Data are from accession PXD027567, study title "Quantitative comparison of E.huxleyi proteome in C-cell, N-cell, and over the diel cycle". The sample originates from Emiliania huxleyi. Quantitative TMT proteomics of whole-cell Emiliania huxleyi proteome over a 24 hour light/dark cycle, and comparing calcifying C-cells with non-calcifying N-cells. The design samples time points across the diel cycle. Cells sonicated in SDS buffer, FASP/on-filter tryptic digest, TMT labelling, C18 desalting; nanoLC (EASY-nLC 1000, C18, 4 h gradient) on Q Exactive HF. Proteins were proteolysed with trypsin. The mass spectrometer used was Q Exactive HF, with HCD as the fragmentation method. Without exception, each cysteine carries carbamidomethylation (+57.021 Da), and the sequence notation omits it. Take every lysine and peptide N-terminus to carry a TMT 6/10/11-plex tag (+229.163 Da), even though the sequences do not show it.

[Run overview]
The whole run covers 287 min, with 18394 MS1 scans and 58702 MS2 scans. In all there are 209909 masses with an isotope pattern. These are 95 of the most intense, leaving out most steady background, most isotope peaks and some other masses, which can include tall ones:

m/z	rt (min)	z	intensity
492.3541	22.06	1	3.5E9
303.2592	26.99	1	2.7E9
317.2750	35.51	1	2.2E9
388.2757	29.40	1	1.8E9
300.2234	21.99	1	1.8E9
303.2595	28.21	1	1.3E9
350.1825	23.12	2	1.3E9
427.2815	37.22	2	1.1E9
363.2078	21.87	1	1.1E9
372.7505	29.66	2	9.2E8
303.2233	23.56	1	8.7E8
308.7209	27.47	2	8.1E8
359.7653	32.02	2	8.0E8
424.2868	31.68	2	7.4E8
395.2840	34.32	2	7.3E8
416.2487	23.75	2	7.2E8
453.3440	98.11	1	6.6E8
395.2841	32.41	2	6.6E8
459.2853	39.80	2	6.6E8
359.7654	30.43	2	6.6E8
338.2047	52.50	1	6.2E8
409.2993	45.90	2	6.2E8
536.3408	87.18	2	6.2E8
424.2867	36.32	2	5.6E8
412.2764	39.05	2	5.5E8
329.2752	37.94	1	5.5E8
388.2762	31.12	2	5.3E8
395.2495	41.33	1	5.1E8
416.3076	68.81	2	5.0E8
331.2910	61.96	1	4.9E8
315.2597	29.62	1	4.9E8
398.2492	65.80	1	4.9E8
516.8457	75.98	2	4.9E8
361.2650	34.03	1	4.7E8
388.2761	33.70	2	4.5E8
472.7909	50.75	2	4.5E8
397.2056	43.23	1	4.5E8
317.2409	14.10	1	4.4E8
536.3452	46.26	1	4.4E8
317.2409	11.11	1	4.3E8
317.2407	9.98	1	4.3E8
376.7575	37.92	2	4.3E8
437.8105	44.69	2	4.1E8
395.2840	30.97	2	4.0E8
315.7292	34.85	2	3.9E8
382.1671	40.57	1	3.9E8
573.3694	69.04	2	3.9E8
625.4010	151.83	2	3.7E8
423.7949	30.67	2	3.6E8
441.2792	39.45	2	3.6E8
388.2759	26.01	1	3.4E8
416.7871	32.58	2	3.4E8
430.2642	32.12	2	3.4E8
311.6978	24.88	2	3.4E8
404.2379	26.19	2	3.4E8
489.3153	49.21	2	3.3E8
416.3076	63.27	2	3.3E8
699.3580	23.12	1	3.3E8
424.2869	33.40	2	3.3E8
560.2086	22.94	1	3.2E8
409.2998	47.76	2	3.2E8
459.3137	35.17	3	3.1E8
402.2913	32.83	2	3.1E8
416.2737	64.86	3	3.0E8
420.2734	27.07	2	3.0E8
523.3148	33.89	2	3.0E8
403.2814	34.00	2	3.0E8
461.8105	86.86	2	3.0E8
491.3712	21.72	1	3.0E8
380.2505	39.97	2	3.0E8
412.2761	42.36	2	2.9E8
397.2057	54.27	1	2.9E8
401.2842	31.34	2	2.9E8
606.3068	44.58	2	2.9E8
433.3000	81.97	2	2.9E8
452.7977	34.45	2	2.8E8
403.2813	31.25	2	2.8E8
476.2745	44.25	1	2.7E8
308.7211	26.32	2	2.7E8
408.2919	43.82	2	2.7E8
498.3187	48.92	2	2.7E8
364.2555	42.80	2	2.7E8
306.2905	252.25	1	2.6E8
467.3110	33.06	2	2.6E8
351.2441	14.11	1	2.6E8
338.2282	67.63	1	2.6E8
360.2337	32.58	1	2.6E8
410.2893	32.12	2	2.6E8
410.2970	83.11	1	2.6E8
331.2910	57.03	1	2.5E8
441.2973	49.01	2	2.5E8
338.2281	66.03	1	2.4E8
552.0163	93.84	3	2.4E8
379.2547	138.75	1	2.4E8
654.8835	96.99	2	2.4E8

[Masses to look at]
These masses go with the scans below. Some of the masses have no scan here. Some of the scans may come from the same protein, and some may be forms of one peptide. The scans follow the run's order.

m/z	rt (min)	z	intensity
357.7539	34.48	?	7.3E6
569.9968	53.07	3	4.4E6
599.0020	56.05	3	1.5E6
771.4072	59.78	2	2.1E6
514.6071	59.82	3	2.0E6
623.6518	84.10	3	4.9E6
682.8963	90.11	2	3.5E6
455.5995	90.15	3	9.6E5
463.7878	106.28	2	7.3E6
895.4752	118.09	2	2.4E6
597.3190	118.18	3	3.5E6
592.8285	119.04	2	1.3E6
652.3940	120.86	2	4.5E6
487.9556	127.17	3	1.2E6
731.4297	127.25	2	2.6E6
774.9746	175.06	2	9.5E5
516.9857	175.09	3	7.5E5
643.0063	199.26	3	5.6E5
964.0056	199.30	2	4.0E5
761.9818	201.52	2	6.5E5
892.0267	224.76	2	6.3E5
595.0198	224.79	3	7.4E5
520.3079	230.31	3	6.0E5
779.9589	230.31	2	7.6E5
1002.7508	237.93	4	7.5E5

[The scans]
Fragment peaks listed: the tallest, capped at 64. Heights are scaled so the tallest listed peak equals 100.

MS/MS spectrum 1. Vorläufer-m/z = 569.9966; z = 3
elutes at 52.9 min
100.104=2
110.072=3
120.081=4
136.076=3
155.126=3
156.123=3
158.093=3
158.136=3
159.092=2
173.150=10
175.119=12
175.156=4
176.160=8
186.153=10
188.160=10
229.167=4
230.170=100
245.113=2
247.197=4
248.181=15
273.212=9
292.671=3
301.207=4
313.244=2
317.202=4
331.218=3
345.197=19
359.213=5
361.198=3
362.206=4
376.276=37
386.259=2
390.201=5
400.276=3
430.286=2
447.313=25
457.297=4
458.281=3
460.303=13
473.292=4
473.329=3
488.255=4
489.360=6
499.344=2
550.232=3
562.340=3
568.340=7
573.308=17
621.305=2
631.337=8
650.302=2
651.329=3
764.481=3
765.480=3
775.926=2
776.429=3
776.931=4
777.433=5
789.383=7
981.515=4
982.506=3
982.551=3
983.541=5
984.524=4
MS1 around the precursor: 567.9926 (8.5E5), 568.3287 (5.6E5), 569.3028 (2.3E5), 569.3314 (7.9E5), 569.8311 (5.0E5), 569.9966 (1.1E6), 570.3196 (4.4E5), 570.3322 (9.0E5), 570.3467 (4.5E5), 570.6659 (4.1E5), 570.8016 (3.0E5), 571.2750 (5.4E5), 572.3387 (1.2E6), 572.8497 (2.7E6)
Possible sequences:
- DLDTDKDAK (very strong, 99%)
From: peptidylprolyl isomerase (FKB-3, R1C1S7)
Peak annotations: 230.170 = cleaved tag; 317.202 = a1; 345.197 = b1; 376.276 = y1; 430.286 = a2; 447.313 = y2; 458.281 = b2; 460.303 = y4²⁺; 562.340 = y3; 568.340 = y6²⁺; 573.308 = b3; 631.337 = b7²⁺; 789.383 = b5

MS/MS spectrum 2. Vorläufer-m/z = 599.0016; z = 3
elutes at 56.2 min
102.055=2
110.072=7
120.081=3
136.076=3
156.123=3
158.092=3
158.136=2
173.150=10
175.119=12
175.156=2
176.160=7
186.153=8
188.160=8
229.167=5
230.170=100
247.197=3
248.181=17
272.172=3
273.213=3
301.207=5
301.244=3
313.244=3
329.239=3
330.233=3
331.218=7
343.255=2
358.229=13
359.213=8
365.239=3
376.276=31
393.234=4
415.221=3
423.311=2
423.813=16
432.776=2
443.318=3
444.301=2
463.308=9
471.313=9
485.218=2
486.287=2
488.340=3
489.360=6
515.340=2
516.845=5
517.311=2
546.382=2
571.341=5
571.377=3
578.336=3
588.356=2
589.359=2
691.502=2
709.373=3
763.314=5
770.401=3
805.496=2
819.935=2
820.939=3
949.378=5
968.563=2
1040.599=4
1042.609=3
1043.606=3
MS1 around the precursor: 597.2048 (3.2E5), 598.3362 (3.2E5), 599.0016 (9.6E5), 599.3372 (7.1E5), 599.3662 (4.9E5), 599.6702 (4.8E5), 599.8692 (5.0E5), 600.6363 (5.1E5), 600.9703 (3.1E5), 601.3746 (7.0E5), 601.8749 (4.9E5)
Possible sequences:
- ECEDADKLK (very strong, 99%)
From: peptidylprolyl isomerase (FKB-3, R1C1S7)
Peak annotations: 102.055 = immonium E; 230.170 = cleaved tag; 331.218 = a1; 359.213 = b1; 376.276 = y1; 423.813 = y3²⁺; 489.360 = y2; 516.845 = y5²⁺; 763.314 = b4; 949.378 = b6

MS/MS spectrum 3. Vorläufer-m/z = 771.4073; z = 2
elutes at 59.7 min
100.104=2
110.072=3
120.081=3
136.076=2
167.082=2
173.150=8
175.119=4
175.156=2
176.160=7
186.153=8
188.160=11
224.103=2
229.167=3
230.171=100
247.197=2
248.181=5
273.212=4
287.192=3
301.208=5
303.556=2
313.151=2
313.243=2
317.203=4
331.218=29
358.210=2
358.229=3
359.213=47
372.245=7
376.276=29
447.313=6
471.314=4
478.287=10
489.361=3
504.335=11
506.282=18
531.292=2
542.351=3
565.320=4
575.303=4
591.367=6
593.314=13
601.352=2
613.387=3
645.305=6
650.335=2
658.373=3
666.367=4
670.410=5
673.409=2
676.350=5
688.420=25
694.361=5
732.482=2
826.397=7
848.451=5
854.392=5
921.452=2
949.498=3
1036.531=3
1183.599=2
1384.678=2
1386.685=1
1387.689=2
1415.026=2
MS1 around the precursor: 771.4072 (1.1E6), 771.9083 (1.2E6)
Possible sequences:
- EFSTCPSGAK (very strong, 99%)
From: Peptidyl-prolyl cis-trans isomerase (EHUX00137_LOCUS20274, A0A7S3SG56)
Peak annotations: 120.081 = immonium F; 230.171 = cleaved tag; 313.151 = internal PSGA; 331.218 = a1; 359.213 = b1; 376.276 = y1; 447.313 = y2; 478.287 = a2; 504.335 = y3; 506.282 = b2; 565.320 = a3; 575.303 = b3-H2O; 591.367 = y4; 593.314 = b3; 666.367 = a4; 670.410 = y5-H2O; 676.350 = b4-H2O; 688.420 = y5; 694.361 = b4; 826.397 = a5; 848.451 = y6; 854.392 = b5; 949.498 = y7; 1036.531 = y8; 1183.599 = y9

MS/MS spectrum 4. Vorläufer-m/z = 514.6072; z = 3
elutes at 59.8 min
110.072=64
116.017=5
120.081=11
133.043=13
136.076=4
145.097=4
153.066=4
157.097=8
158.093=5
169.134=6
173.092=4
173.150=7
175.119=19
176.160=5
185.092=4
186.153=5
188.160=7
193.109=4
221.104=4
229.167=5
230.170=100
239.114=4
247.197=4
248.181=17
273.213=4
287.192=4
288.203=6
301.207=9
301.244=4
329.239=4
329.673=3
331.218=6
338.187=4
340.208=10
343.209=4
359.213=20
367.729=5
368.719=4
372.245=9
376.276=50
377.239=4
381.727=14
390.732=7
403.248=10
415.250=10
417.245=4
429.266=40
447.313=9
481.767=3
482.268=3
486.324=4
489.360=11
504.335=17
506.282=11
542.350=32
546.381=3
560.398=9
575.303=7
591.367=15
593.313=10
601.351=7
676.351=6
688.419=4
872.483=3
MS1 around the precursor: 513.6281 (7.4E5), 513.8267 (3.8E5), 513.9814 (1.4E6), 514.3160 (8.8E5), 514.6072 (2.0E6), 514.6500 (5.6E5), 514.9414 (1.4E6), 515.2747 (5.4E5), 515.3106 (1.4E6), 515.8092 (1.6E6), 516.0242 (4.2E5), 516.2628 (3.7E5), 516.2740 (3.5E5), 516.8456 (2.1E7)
Same neutral mass as scan 3, in a different charge state and at about the same time. Shared peaks include scan 3's b1, b2, b3, y1, y2, y3, y4 and y5.
Possible sequences:
- EFSTCPSGAK (very strong, 99%)
From: Peptidyl-prolyl cis-trans isomerase (EHUX00137_LOCUS20274, A0A7S3SG56)
Peak annotations: 120.081 = immonium F; 133.043 = immonium C(cam); 230.170 = cleaved tag; 331.218 = a1; 359.213 = b1; 376.276 = y1; 447.313 = y2; 486.324 = y3-H2O; 504.335 = y3; 506.282 = b2; 575.303 = b3-H2O; 591.367 = y4; 593.313 = b3; 676.351 = b4-H2O; 688.419 = y5

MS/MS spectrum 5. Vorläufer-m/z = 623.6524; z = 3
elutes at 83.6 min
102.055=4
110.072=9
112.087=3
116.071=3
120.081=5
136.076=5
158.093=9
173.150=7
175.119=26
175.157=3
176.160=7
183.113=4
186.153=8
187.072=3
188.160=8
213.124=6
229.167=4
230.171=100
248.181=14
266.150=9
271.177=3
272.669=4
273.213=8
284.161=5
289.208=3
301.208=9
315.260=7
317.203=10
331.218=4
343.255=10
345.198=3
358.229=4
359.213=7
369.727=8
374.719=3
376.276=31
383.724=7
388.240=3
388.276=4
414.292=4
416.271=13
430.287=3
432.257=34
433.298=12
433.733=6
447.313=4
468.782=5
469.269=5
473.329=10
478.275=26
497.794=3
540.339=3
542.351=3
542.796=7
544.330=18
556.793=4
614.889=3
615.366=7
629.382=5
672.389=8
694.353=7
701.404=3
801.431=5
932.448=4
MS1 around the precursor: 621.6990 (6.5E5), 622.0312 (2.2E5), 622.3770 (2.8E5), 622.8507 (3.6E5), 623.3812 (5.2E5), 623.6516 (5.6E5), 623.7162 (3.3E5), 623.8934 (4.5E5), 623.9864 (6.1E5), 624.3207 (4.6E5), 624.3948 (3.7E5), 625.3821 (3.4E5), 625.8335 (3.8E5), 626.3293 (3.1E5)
Possible sequences: no peptide assigned

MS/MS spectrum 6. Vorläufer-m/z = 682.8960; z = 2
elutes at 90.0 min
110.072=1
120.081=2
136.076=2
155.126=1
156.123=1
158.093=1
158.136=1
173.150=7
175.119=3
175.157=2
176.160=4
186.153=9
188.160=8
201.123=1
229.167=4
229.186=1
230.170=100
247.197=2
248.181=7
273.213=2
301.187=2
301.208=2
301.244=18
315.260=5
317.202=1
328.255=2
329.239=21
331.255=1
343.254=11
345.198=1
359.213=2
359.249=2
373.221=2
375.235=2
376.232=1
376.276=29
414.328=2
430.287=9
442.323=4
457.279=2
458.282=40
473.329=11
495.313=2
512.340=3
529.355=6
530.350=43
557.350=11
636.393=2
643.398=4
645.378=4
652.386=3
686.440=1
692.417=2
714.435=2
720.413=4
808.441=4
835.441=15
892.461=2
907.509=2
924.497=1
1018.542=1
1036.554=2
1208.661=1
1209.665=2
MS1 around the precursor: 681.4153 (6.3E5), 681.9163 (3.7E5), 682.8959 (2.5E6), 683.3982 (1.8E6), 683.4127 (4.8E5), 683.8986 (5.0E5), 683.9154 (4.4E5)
Possible sequences:
- VEVYDGPK (very strong, 99%)
From: peptidylprolyl isomerase (FKB-3, R1C1S7)
Peak annotations: 136.076 = immonium Y; 230.170 = cleaved tag; 301.244 = a1; 329.239 = b1; 359.249 = y1-NH3; 376.276 = y1; 430.287 = a2; 458.282 = b2; 473.329 = y2; 512.340 = y3-H2O; 529.355 = a3; 530.350 = y3; 557.350 = b3; 645.378 = y4; 692.417 = a4; 720.413 = b4; 808.441 = y5; 835.441 = b5; 892.461 = b6; 907.509 = y6; 1018.542 = y7-H2O; 1036.554 = y7

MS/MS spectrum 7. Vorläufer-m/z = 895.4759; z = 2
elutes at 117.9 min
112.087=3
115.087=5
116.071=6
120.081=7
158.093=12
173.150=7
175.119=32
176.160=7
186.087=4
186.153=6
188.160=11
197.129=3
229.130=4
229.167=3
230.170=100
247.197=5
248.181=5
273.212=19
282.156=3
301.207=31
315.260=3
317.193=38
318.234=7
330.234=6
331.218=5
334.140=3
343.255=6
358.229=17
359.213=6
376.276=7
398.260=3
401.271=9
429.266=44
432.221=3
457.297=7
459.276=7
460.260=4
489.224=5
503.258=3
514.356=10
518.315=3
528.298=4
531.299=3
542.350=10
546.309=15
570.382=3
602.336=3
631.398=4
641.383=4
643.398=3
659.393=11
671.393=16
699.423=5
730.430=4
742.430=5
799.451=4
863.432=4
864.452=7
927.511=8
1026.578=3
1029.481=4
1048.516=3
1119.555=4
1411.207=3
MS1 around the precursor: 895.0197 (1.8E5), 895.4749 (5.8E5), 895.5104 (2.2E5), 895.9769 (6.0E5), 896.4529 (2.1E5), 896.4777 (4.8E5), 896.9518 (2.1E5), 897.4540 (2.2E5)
Possible sequences:
- AQIEAGQVNFADAAR (very strong, 99%)
From: Peptidyl-prolyl cis-trans isomerase (EHUX00137_LOCUS20274, A0A7S3SG56)
Peak annotations: 112.087 = immonium R-NH3; 120.081 = immonium F; 158.093 = y1-NH3; 175.119 = y1; 186.087 = internal GQ; 229.130 = y2-NH3; 230.170 = cleaved tag; 273.212 = a1; 301.207 = b1; 317.193 = y3; 334.140 = internal FAD; 401.271 = a2; 429.266 = b2; 432.221 = y4; 503.258 = y5; 514.356 = a3; 542.350 = b3; 643.398 = a4; 671.393 = b4; 742.430 = b5; 799.451 = b6; 863.432 = y8; 927.511 = b7; 1026.578 = b8; 1048.516 = y10; 1119.555 = y11

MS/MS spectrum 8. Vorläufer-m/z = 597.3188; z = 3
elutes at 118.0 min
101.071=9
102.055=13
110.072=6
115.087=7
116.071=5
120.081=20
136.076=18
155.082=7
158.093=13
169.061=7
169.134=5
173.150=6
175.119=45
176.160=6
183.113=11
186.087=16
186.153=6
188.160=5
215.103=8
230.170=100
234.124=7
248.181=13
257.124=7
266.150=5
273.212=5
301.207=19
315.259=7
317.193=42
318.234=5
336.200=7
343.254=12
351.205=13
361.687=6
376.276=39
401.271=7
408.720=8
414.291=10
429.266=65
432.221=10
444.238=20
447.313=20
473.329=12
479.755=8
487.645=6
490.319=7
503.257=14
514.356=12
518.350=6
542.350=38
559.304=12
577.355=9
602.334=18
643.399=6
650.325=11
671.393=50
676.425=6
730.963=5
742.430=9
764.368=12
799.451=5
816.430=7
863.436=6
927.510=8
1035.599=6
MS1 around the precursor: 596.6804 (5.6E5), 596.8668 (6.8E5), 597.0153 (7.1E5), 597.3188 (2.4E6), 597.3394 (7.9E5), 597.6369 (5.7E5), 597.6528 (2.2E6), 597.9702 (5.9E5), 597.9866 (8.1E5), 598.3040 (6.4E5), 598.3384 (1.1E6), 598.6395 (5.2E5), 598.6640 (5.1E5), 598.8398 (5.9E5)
The same neutral mass as scan 7, at another charge and at about the same time. Shared peaks include scan 7's b5, b6, b7, y1, y3, y4, y5 and y8.
Possible sequences:
- AQIEAGQVNFADAAR (very strong, 99%)
From: Peptidyl-prolyl cis-trans isomerase (EHUX00137_LOCUS20274, A0A7S3SG56)
Peak annotations: 101.071 = immonium Q; 102.055 = immonium E; 120.081 = immonium F; 158.093 = y1-NH3; 175.119 = y1; 186.087 = internal GQ; 230.170 = cleaved tag; 257.124 = internal AGQ; 273.212 = a1; 301.207 = b1; 317.193 = y3; 401.271 = a2; 429.266 = b2; 432.221 = y4; 503.257 = y5; 514.356 = a3; 542.350 = b3; 643.399 = a4; 650.325 = y6; 671.393 = b4; 742.430 = b5; 764.368 = y7; 799.451 = b6; 863.436 = y8; 927.510 = b7

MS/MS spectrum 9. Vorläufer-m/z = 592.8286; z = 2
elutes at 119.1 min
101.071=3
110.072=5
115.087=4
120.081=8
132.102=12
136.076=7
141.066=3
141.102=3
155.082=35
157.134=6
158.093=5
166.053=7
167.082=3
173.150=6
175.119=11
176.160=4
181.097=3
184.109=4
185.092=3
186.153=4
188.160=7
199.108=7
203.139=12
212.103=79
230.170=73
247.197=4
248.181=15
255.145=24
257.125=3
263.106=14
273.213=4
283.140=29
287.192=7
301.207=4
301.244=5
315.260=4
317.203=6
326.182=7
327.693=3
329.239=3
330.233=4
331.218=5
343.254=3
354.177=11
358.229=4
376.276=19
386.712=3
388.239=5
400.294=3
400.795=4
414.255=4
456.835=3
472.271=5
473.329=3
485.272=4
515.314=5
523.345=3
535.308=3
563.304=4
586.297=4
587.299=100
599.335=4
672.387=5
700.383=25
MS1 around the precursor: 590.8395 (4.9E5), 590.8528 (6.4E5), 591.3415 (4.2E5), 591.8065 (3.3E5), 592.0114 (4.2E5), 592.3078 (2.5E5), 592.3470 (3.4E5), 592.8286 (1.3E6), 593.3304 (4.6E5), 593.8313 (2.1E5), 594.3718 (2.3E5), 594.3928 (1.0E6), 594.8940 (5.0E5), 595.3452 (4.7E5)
Possible sequences:
- GAGGDIPGGAAL (very strong, 99%)
From: peptidylprolyl isomerase (FKB-3, R1C1S7)
Peak annotations: 132.102 = y1; 203.139 = y2; 212.103 = internal PGG; 230.170 = cleaved tag; 257.125 = internal GGAA; 283.140 = internal PGGA; 287.192 = b1; 330.233 = a2; 354.177 = internal PGGAA; 358.229 = b2; 472.271 = b4; 485.272 = y6; 587.299 = b5; 672.387 = a6; 700.383 = b6

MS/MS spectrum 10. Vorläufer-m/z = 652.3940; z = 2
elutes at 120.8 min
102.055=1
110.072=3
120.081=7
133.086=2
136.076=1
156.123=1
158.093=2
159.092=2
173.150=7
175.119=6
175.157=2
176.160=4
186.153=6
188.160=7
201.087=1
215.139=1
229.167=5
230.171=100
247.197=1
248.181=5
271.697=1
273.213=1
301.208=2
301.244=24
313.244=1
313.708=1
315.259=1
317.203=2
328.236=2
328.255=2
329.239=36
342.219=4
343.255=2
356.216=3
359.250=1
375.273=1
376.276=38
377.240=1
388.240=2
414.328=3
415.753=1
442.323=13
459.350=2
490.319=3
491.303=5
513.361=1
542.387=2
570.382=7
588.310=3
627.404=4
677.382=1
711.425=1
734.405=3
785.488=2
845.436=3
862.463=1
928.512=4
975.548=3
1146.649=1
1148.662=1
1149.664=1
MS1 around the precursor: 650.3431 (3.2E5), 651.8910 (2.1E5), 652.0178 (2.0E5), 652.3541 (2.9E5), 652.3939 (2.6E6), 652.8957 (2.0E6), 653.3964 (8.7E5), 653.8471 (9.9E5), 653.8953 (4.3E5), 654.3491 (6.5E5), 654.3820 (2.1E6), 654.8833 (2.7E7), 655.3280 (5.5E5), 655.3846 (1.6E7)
Possible sequences:
- VIQGWDK (very strong, 99%)
From: peptidylprolyl isomerase (FKB-3, R1C1S7)
Peak annotations: 159.092 = immonium W; 230.171 = cleaved tag; 301.244 = a1; 329.239 = b1; 359.250 = y1-NH3; 376.276 = y1; 414.328 = a2; 442.323 = b2; 491.303 = y2; 542.387 = a3; 570.382 = b3; 627.404 = b4; 677.382 = y3; 734.405 = y4; 845.436 = y5-NH3; 862.463 = y5; 928.512 = b6; 975.548 = y6

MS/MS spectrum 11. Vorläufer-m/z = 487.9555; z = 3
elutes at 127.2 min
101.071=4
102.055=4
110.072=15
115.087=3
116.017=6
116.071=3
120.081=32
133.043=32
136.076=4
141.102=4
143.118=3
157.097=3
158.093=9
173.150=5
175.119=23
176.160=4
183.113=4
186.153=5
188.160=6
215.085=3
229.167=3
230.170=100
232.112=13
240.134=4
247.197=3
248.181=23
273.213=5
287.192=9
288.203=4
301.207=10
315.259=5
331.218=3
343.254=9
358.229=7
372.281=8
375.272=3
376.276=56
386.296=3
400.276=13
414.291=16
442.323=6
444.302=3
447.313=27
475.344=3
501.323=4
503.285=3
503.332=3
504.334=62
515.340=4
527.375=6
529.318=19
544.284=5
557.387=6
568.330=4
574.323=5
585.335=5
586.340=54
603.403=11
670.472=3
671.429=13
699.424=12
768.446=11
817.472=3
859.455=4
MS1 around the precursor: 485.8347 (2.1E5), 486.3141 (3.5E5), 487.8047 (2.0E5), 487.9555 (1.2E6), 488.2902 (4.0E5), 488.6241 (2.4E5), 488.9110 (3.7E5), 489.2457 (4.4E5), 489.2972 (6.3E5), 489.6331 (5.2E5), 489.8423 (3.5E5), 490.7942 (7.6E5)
Possible sequences:
- GLEGLCVGAK (very strong, 99%)
From: peptidylprolyl isomerase (FKB-3, R1C1S7)
Peak annotations: 102.055 = immonium E; 133.043 = immonium C(cam); 230.170 = cleaved tag; 287.192 = b1; 372.281 = a2; 376.276 = y1; 400.276 = b2; 447.313 = y2; 501.323 = a3; 504.334 = y3; 529.318 = b3; 568.330 = b4-H2O; 586.340 = b4; 603.403 = y4; 671.429 = a5; 699.424 = b5; 859.455 = b6

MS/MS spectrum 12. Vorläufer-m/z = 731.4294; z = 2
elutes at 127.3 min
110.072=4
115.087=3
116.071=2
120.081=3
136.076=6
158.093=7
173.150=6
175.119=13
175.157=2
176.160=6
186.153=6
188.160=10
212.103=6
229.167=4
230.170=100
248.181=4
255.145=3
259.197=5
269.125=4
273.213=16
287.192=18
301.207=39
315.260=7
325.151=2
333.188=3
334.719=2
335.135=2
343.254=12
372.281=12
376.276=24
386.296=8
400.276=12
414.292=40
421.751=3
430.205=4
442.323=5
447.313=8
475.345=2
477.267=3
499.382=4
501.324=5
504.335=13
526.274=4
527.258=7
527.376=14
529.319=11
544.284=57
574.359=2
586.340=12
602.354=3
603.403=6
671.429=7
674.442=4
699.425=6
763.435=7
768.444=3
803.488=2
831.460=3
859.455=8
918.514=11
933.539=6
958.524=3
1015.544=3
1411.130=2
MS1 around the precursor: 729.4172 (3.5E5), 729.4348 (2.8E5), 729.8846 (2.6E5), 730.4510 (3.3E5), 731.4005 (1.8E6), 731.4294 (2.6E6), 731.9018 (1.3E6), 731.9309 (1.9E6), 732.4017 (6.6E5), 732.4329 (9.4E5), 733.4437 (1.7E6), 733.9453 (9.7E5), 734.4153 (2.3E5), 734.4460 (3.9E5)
Same neutral mass as scan 11, in a different charge state and at about the same time. The peaks in common include scan 11's b3, b4, b5, b6, y1, y2, y3 and y4.
Possible sequences:
- GLEGLCVGAK (very strong, 99%)
From: peptidylprolyl isomerase (FKB-3, R1C1S7)
Peak annotations: 230.170 = cleaved tag; 259.197 = a1; 287.192 = b1; 372.281 = a2; 376.276 = y1; 400.276 = b2; 447.313 = y2; 501.324 = a3; 504.335 = y3; 529.319 = b3; 586.340 = b4; 603.403 = y4; 671.429 = a5; 699.425 = b5; 763.435 = y5; 831.460 = a6; 859.455 = b6; 933.539 = y7; 958.524 = b7; 1015.544 = b8

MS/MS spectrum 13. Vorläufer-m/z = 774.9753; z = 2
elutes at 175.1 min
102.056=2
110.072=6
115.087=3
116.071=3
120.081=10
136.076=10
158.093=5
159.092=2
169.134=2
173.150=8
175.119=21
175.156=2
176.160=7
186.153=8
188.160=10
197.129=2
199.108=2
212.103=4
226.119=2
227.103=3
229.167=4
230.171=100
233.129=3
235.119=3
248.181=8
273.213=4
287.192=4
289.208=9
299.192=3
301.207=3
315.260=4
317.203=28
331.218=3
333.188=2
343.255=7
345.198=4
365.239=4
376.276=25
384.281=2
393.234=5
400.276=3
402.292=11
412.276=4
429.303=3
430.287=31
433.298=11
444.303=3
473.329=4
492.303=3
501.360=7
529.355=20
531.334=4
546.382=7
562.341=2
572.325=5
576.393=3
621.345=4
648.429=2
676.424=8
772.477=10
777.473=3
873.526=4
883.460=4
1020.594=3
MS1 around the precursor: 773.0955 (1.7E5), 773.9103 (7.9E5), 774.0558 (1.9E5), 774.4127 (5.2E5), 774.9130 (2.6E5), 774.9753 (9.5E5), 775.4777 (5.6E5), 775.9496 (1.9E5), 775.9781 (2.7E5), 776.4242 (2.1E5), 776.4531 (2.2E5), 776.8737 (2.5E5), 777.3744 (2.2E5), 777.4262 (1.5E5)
Possible sequences:
- SLVFTPELGK (very strong, 99%)
From: Uncharacterized protein (EHUX00137_LOCUS20292, A0A7S3SG65)
Peak annotations: 102.056 = immonium E; 120.081 = immonium F; 230.171 = cleaved tag; 289.208 = a1; 317.203 = b1; 376.276 = y1; 402.292 = a2; 412.276 = b2-H2O; 430.287 = b2; 433.298 = y2; 501.360 = a3; 529.355 = b3; 546.382 = y3; 648.429 = a4; 676.424 = b4; 772.477 = y5; 777.473 = b5; 873.526 = y6; 1020.594 = y7

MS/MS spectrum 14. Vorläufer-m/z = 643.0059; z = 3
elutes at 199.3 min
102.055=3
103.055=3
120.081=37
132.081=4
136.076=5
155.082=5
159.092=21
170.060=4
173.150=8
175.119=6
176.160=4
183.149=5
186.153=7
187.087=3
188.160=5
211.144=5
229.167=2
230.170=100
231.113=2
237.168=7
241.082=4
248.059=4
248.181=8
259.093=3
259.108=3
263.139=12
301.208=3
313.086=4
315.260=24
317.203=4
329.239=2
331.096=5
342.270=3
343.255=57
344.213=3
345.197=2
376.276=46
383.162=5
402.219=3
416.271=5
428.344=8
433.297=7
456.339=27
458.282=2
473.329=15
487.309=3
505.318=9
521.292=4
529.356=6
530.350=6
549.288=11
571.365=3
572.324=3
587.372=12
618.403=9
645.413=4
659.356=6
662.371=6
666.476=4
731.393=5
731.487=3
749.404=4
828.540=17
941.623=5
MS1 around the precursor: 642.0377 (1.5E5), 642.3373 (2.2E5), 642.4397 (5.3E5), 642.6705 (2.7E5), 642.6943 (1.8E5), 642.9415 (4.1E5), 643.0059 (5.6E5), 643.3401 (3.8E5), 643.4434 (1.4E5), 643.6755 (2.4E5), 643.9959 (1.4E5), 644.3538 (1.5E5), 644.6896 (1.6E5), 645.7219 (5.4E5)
Possible sequences:
- DGFISWEEFGGPK (very strong, 98%)
From: peptidylprolyl isomerase (FKB-3, R1C1S7)
Peak annotations: 102.055 = immonium E; 120.081 = immonium F; 159.092 = immonium W; 230.170 = cleaved tag; 237.168 = y2²⁺; 317.203 = a1; 345.197 = b1; 376.276 = y1; 402.219 = b2; 473.329 = y2; 521.292 = a3; 530.350 = y3; 549.288 = b3; 587.372 = y4; 662.371 = b4; 731.393 = b5-H2O; 749.404 = b5

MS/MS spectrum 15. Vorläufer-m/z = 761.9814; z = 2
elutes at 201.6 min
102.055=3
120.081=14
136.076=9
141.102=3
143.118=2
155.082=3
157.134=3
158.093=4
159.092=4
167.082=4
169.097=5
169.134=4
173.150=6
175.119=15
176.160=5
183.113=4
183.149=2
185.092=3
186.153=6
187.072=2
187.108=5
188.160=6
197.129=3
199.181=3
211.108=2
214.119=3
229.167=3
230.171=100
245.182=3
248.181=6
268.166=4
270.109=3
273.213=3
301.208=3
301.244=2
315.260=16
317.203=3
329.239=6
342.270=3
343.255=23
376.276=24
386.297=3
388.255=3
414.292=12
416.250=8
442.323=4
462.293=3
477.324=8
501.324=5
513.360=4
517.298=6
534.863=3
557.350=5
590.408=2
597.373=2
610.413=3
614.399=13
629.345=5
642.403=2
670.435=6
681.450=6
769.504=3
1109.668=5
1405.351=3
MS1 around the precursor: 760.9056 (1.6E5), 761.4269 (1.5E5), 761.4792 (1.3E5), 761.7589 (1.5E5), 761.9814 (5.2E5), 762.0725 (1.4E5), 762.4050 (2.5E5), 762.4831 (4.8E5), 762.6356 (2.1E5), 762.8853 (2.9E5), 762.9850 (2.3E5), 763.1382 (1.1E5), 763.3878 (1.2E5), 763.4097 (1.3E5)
Possible sequences:
- IAPVAIDNVLLR (strong, 85%)
From: Acyl-CoA synthetase (EMIHUDRAFT_61069, R1FE08)
Peak annotations: 158.093 = y1-NH3; 175.119 = y1; 230.171 = cleaved tag; 268.166 = internal APV; 315.260 = a1; 343.255 = b1; 386.297 = a2; 414.292 = b2; 597.373 = y5-NH3; 610.413 = b4; 614.399 = y5; 681.450 = b5; 1109.668 = y10

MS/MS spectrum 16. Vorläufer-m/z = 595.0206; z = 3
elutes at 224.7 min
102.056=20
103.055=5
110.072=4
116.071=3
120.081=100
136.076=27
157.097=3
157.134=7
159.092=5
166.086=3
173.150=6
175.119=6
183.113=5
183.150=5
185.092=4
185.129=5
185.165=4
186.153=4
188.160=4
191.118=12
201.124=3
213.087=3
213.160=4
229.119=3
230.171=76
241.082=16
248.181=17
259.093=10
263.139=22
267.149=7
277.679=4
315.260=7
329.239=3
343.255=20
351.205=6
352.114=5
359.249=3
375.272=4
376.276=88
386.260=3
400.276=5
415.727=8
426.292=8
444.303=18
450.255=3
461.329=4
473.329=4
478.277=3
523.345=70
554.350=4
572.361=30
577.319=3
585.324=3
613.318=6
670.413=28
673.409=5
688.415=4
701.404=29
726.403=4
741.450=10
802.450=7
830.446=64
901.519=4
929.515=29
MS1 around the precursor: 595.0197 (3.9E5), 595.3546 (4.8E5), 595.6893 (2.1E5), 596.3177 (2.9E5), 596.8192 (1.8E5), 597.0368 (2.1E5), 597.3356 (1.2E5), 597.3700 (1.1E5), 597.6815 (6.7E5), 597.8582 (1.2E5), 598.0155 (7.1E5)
Possible sequences:
- LTQEEVLAFFK (very strong, 99%)
From: peptidylprolyl isomerase (FKB-3, R1C1S7)
Peak annotations: 102.056 = immonium E; 120.081 = immonium F; 157.134 = internal LA-CO; 185.129 = internal LA; 185.165 = internal VL-CO; 201.124 = internal EV-CO; 213.160 = internal VL; 229.119 = internal EV; 230.171 = cleaved tag; 241.082 = internal EE-H2O; 259.093 = internal EE; 315.260 = a1; 343.255 = b1; 359.249 = y1-NH3; 376.276 = y1; 426.292 = b2-H2O; 444.303 = b2; 523.345 = y2; 554.350 = b3-H2O; 572.361 = b3; 670.413 = y3; 673.409 = a4; 701.404 = b4; 741.450 = y4; 802.450 = a5; 830.446 = b5; 901.519 = a6; 929.515 = b6

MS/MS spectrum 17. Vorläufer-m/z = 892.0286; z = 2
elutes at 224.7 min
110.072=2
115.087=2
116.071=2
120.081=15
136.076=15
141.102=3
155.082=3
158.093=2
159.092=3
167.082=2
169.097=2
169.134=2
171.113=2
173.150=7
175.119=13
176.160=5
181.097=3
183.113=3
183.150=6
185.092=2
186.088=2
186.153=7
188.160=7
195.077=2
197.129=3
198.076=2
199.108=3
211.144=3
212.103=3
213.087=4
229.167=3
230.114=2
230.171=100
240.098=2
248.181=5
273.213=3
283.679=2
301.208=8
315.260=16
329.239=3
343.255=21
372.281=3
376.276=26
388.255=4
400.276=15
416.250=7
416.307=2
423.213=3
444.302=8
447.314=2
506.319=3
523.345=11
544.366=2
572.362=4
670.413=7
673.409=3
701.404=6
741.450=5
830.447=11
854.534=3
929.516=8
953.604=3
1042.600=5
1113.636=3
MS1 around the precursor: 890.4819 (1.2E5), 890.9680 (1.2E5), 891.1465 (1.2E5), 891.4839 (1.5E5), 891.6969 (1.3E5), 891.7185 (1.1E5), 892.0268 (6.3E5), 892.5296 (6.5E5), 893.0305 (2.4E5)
The same neutral mass as scan 16, in a different charge state and at about the same time. Recurring here: scan 16's b3, b4, b5, b6, y1, y2, y3 and y4.
Possible sequences:
- LTQEEVLAFFK (very strong, 99%)
From: peptidylprolyl isomerase (FKB-3, R1C1S7)
Peak annotations: 120.081 = immonium F; 230.171 = cleaved tag; 315.260 = a1; 343.255 = b1; 376.276 = y1; 416.307 = a2; 444.302 = b2; 506.319 = y2-NH3; 523.345 = y2; 544.366 = a3; 572.362 = b3; 670.413 = y3; 673.409 = a4; 701.404 = b4; 741.450 = y4; 830.447 = b5; 854.534 = y5; 929.516 = b6; 953.604 = y6; 1042.600 = b7; 1113.636 = b8

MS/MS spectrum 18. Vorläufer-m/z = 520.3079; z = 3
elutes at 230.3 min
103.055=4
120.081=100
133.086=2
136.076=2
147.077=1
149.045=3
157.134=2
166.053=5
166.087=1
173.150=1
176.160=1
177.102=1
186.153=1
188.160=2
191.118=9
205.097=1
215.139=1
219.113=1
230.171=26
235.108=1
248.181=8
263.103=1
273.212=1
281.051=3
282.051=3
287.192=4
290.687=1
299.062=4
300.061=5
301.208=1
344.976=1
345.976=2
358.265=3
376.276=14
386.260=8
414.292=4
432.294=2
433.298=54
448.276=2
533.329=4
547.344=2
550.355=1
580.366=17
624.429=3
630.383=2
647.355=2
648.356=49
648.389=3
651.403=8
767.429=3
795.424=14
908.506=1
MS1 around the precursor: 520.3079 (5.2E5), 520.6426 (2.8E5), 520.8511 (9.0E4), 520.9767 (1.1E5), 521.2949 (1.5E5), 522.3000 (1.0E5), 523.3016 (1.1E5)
Possible sequences:
- GVFDFLAFGK (very strong, 99%)
From: Peptidyl-prolyl cis-trans isomerase (EHUX00137_LOCUS20274, A0A7S3SG56)
Peak annotations: 120.081 = immonium F; 177.102 = internal FG-CO; 191.118 = internal AF-CO; 205.097 = internal FG; 219.113 = internal AF; 230.171 = cleaved tag; 235.108 = internal FD-CO; 263.103 = internal FD; 287.192 = b1; 290.687 = y3²⁺; 358.265 = a2; 376.276 = y1; 386.260 = b2; 433.298 = y2; 533.329 = b3; 580.366 = y3; 648.356 = b4; 651.403 = y4; 767.429 = a5; 795.424 = b5; 908.506 = b6

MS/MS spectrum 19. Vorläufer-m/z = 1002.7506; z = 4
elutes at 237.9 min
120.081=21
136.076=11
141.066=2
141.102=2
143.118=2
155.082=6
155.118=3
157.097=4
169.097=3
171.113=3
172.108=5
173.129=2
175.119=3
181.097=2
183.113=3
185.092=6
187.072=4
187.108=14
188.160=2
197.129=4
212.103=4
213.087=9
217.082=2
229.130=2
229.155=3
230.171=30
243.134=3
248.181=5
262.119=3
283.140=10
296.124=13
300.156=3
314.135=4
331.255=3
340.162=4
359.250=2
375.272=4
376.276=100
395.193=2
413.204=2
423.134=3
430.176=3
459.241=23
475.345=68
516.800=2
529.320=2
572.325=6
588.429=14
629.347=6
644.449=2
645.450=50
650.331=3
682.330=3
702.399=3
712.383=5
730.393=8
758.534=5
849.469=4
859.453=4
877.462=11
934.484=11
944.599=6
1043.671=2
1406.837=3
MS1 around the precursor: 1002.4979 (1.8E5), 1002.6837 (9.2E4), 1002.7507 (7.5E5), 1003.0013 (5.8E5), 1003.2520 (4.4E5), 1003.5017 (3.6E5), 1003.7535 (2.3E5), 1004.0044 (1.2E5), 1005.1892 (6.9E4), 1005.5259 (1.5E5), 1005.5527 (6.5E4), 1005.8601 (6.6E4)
Possible sequences:
- GGDLGTFGPGQM[+15.9949]VGAFNDYCFDPDTVVGELGLVK isolated at M+1 (moderate, 75%)
- GGDLGTFGP[+15.9949]GQMVGAFNDYCFDPDTVVGELGLVK isolated at M+1 (very weak, 15%)
Same sequence; the site is what is uncertain.
From: Peptidyl-prolyl cis-trans isomerase (EHUX00137_LOCUS20274, A0A7S3SG56)
Peak annotations (top candidate): 120.081 = immonium F; 136.076 = immonium Y; 143.118 = internal LG-CO; 155.082 = internal GP; 157.097 = internal VG; 171.113 = internal LG; 185.092 = internal DP-CO; 187.072 = internal GE; 212.103 = internal GPG; 213.087 = internal DP; 217.082 = internal DT; 230.171 = cleaved tag; 243.134 = internal EL; 262.119 = internal FN; 283.140 = internal PGQ; 296.124 = internal PDT-H2O; 300.156 = internal GEL; 314.135 = internal PDT; 340.162 = internal GPGQ; 359.250 = y1-NH3; 376.276 = y1; 413.204 = internal PDTV; 423.134 = internal CFD; 430.176 = internal PGQM[+15.9949]; 459.241 = b3; 475.345 = y2; 572.325 = b4; 588.429 = y3; 629.347 = b5; 645.450 = y4; 702.399 = a6; 712.383 = b6-H2O; 730.393 = b6; 758.534 = y5; 849.469 = a7; 859.453 = b7-H2O; 877.462 = b7; 934.484 = b8; 944.599 = y7; 1043.671 = y8

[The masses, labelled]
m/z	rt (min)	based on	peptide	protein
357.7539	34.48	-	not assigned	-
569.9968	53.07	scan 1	DLDTDKDAK	FKB-3
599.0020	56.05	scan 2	ECEDADKLK	FKB-3
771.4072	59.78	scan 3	EFSTCPSGAK	Peptidyl-prolyl cis-trans isomerase (A0A7S3SG56)
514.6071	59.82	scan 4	EFSTCPSGAK	Peptidyl-prolyl cis-trans isomerase (A0A7S3SG56)
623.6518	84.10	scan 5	not assigned	-
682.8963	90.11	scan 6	VEVYDGPK	FKB-3
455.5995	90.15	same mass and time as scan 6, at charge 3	VEVYDGPK	FKB-3
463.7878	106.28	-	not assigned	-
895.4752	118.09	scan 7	AQIEAGQVNFADAAR	Peptidyl-prolyl cis-trans isomerase (A0A7S3SG56)
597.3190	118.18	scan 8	AQIEAGQVNFADAAR	Peptidyl-prolyl cis-trans isomerase (A0A7S3SG56)
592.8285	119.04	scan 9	GAGGDIPGGAAL	FKB-3
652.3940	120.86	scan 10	VIQGWDK	FKB-3
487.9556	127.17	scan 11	GLEGLCVGAK	FKB-3
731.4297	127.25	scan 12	GLEGLCVGAK	FKB-3
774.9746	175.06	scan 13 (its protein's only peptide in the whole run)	SLVFTPELGK	Uncharacterized protein (A0A7S3SG65) (rests on one peptide)
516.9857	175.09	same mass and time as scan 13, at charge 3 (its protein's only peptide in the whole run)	SLVFTPELGK	Uncharacterized protein (A0A7S3SG65) (rests on one peptide)
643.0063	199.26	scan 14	DGFISWEEFGGPK	FKB-3
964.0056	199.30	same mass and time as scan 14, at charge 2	DGFISWEEFGGPK	FKB-3
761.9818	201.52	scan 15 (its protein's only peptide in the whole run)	IAPVAIDNVLLR	Acyl-CoA synthetase (R1FE08) (rests on one peptide)
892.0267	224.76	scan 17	LTQEEVLAFFK	FKB-3
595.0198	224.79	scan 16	LTQEEVLAFFK	FKB-3
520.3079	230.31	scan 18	GVFDFLAFGK	Peptidyl-prolyl cis-trans isomerase (A0A7S3SG56)
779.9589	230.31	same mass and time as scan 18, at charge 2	GVFDFLAFGK	Peptidyl-prolyl cis-trans isomerase (A0A7S3SG56)
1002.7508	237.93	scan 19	GGDLGTFGPGQM[+15.9949]VGAFNDYCFDPDTVVGELGLVK isolated at M+1 (site uncertain)	Peptidyl-prolyl cis-trans isomerase (A0A7S3SG56)

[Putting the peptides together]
- Scans 1, 2, 6, 9, 10, 11, 12, 14, 16 and 17: 8 peptides of peptidylprolyl isomerase (FKB-3, R1C1S7). These scans cover residues 21-37, 82-98, 113-124, 146-165 and 185-197 of its 204 residues.
- Scans 3, 4, 7, 8, 18 and 19: 4 peptides of Peptidyl-prolyl cis-trans isomerase (EHUX00137_LOCUS20274, A0A7S3SG56). These scans cover residues 58-67 and 86-144 of its 158 residues.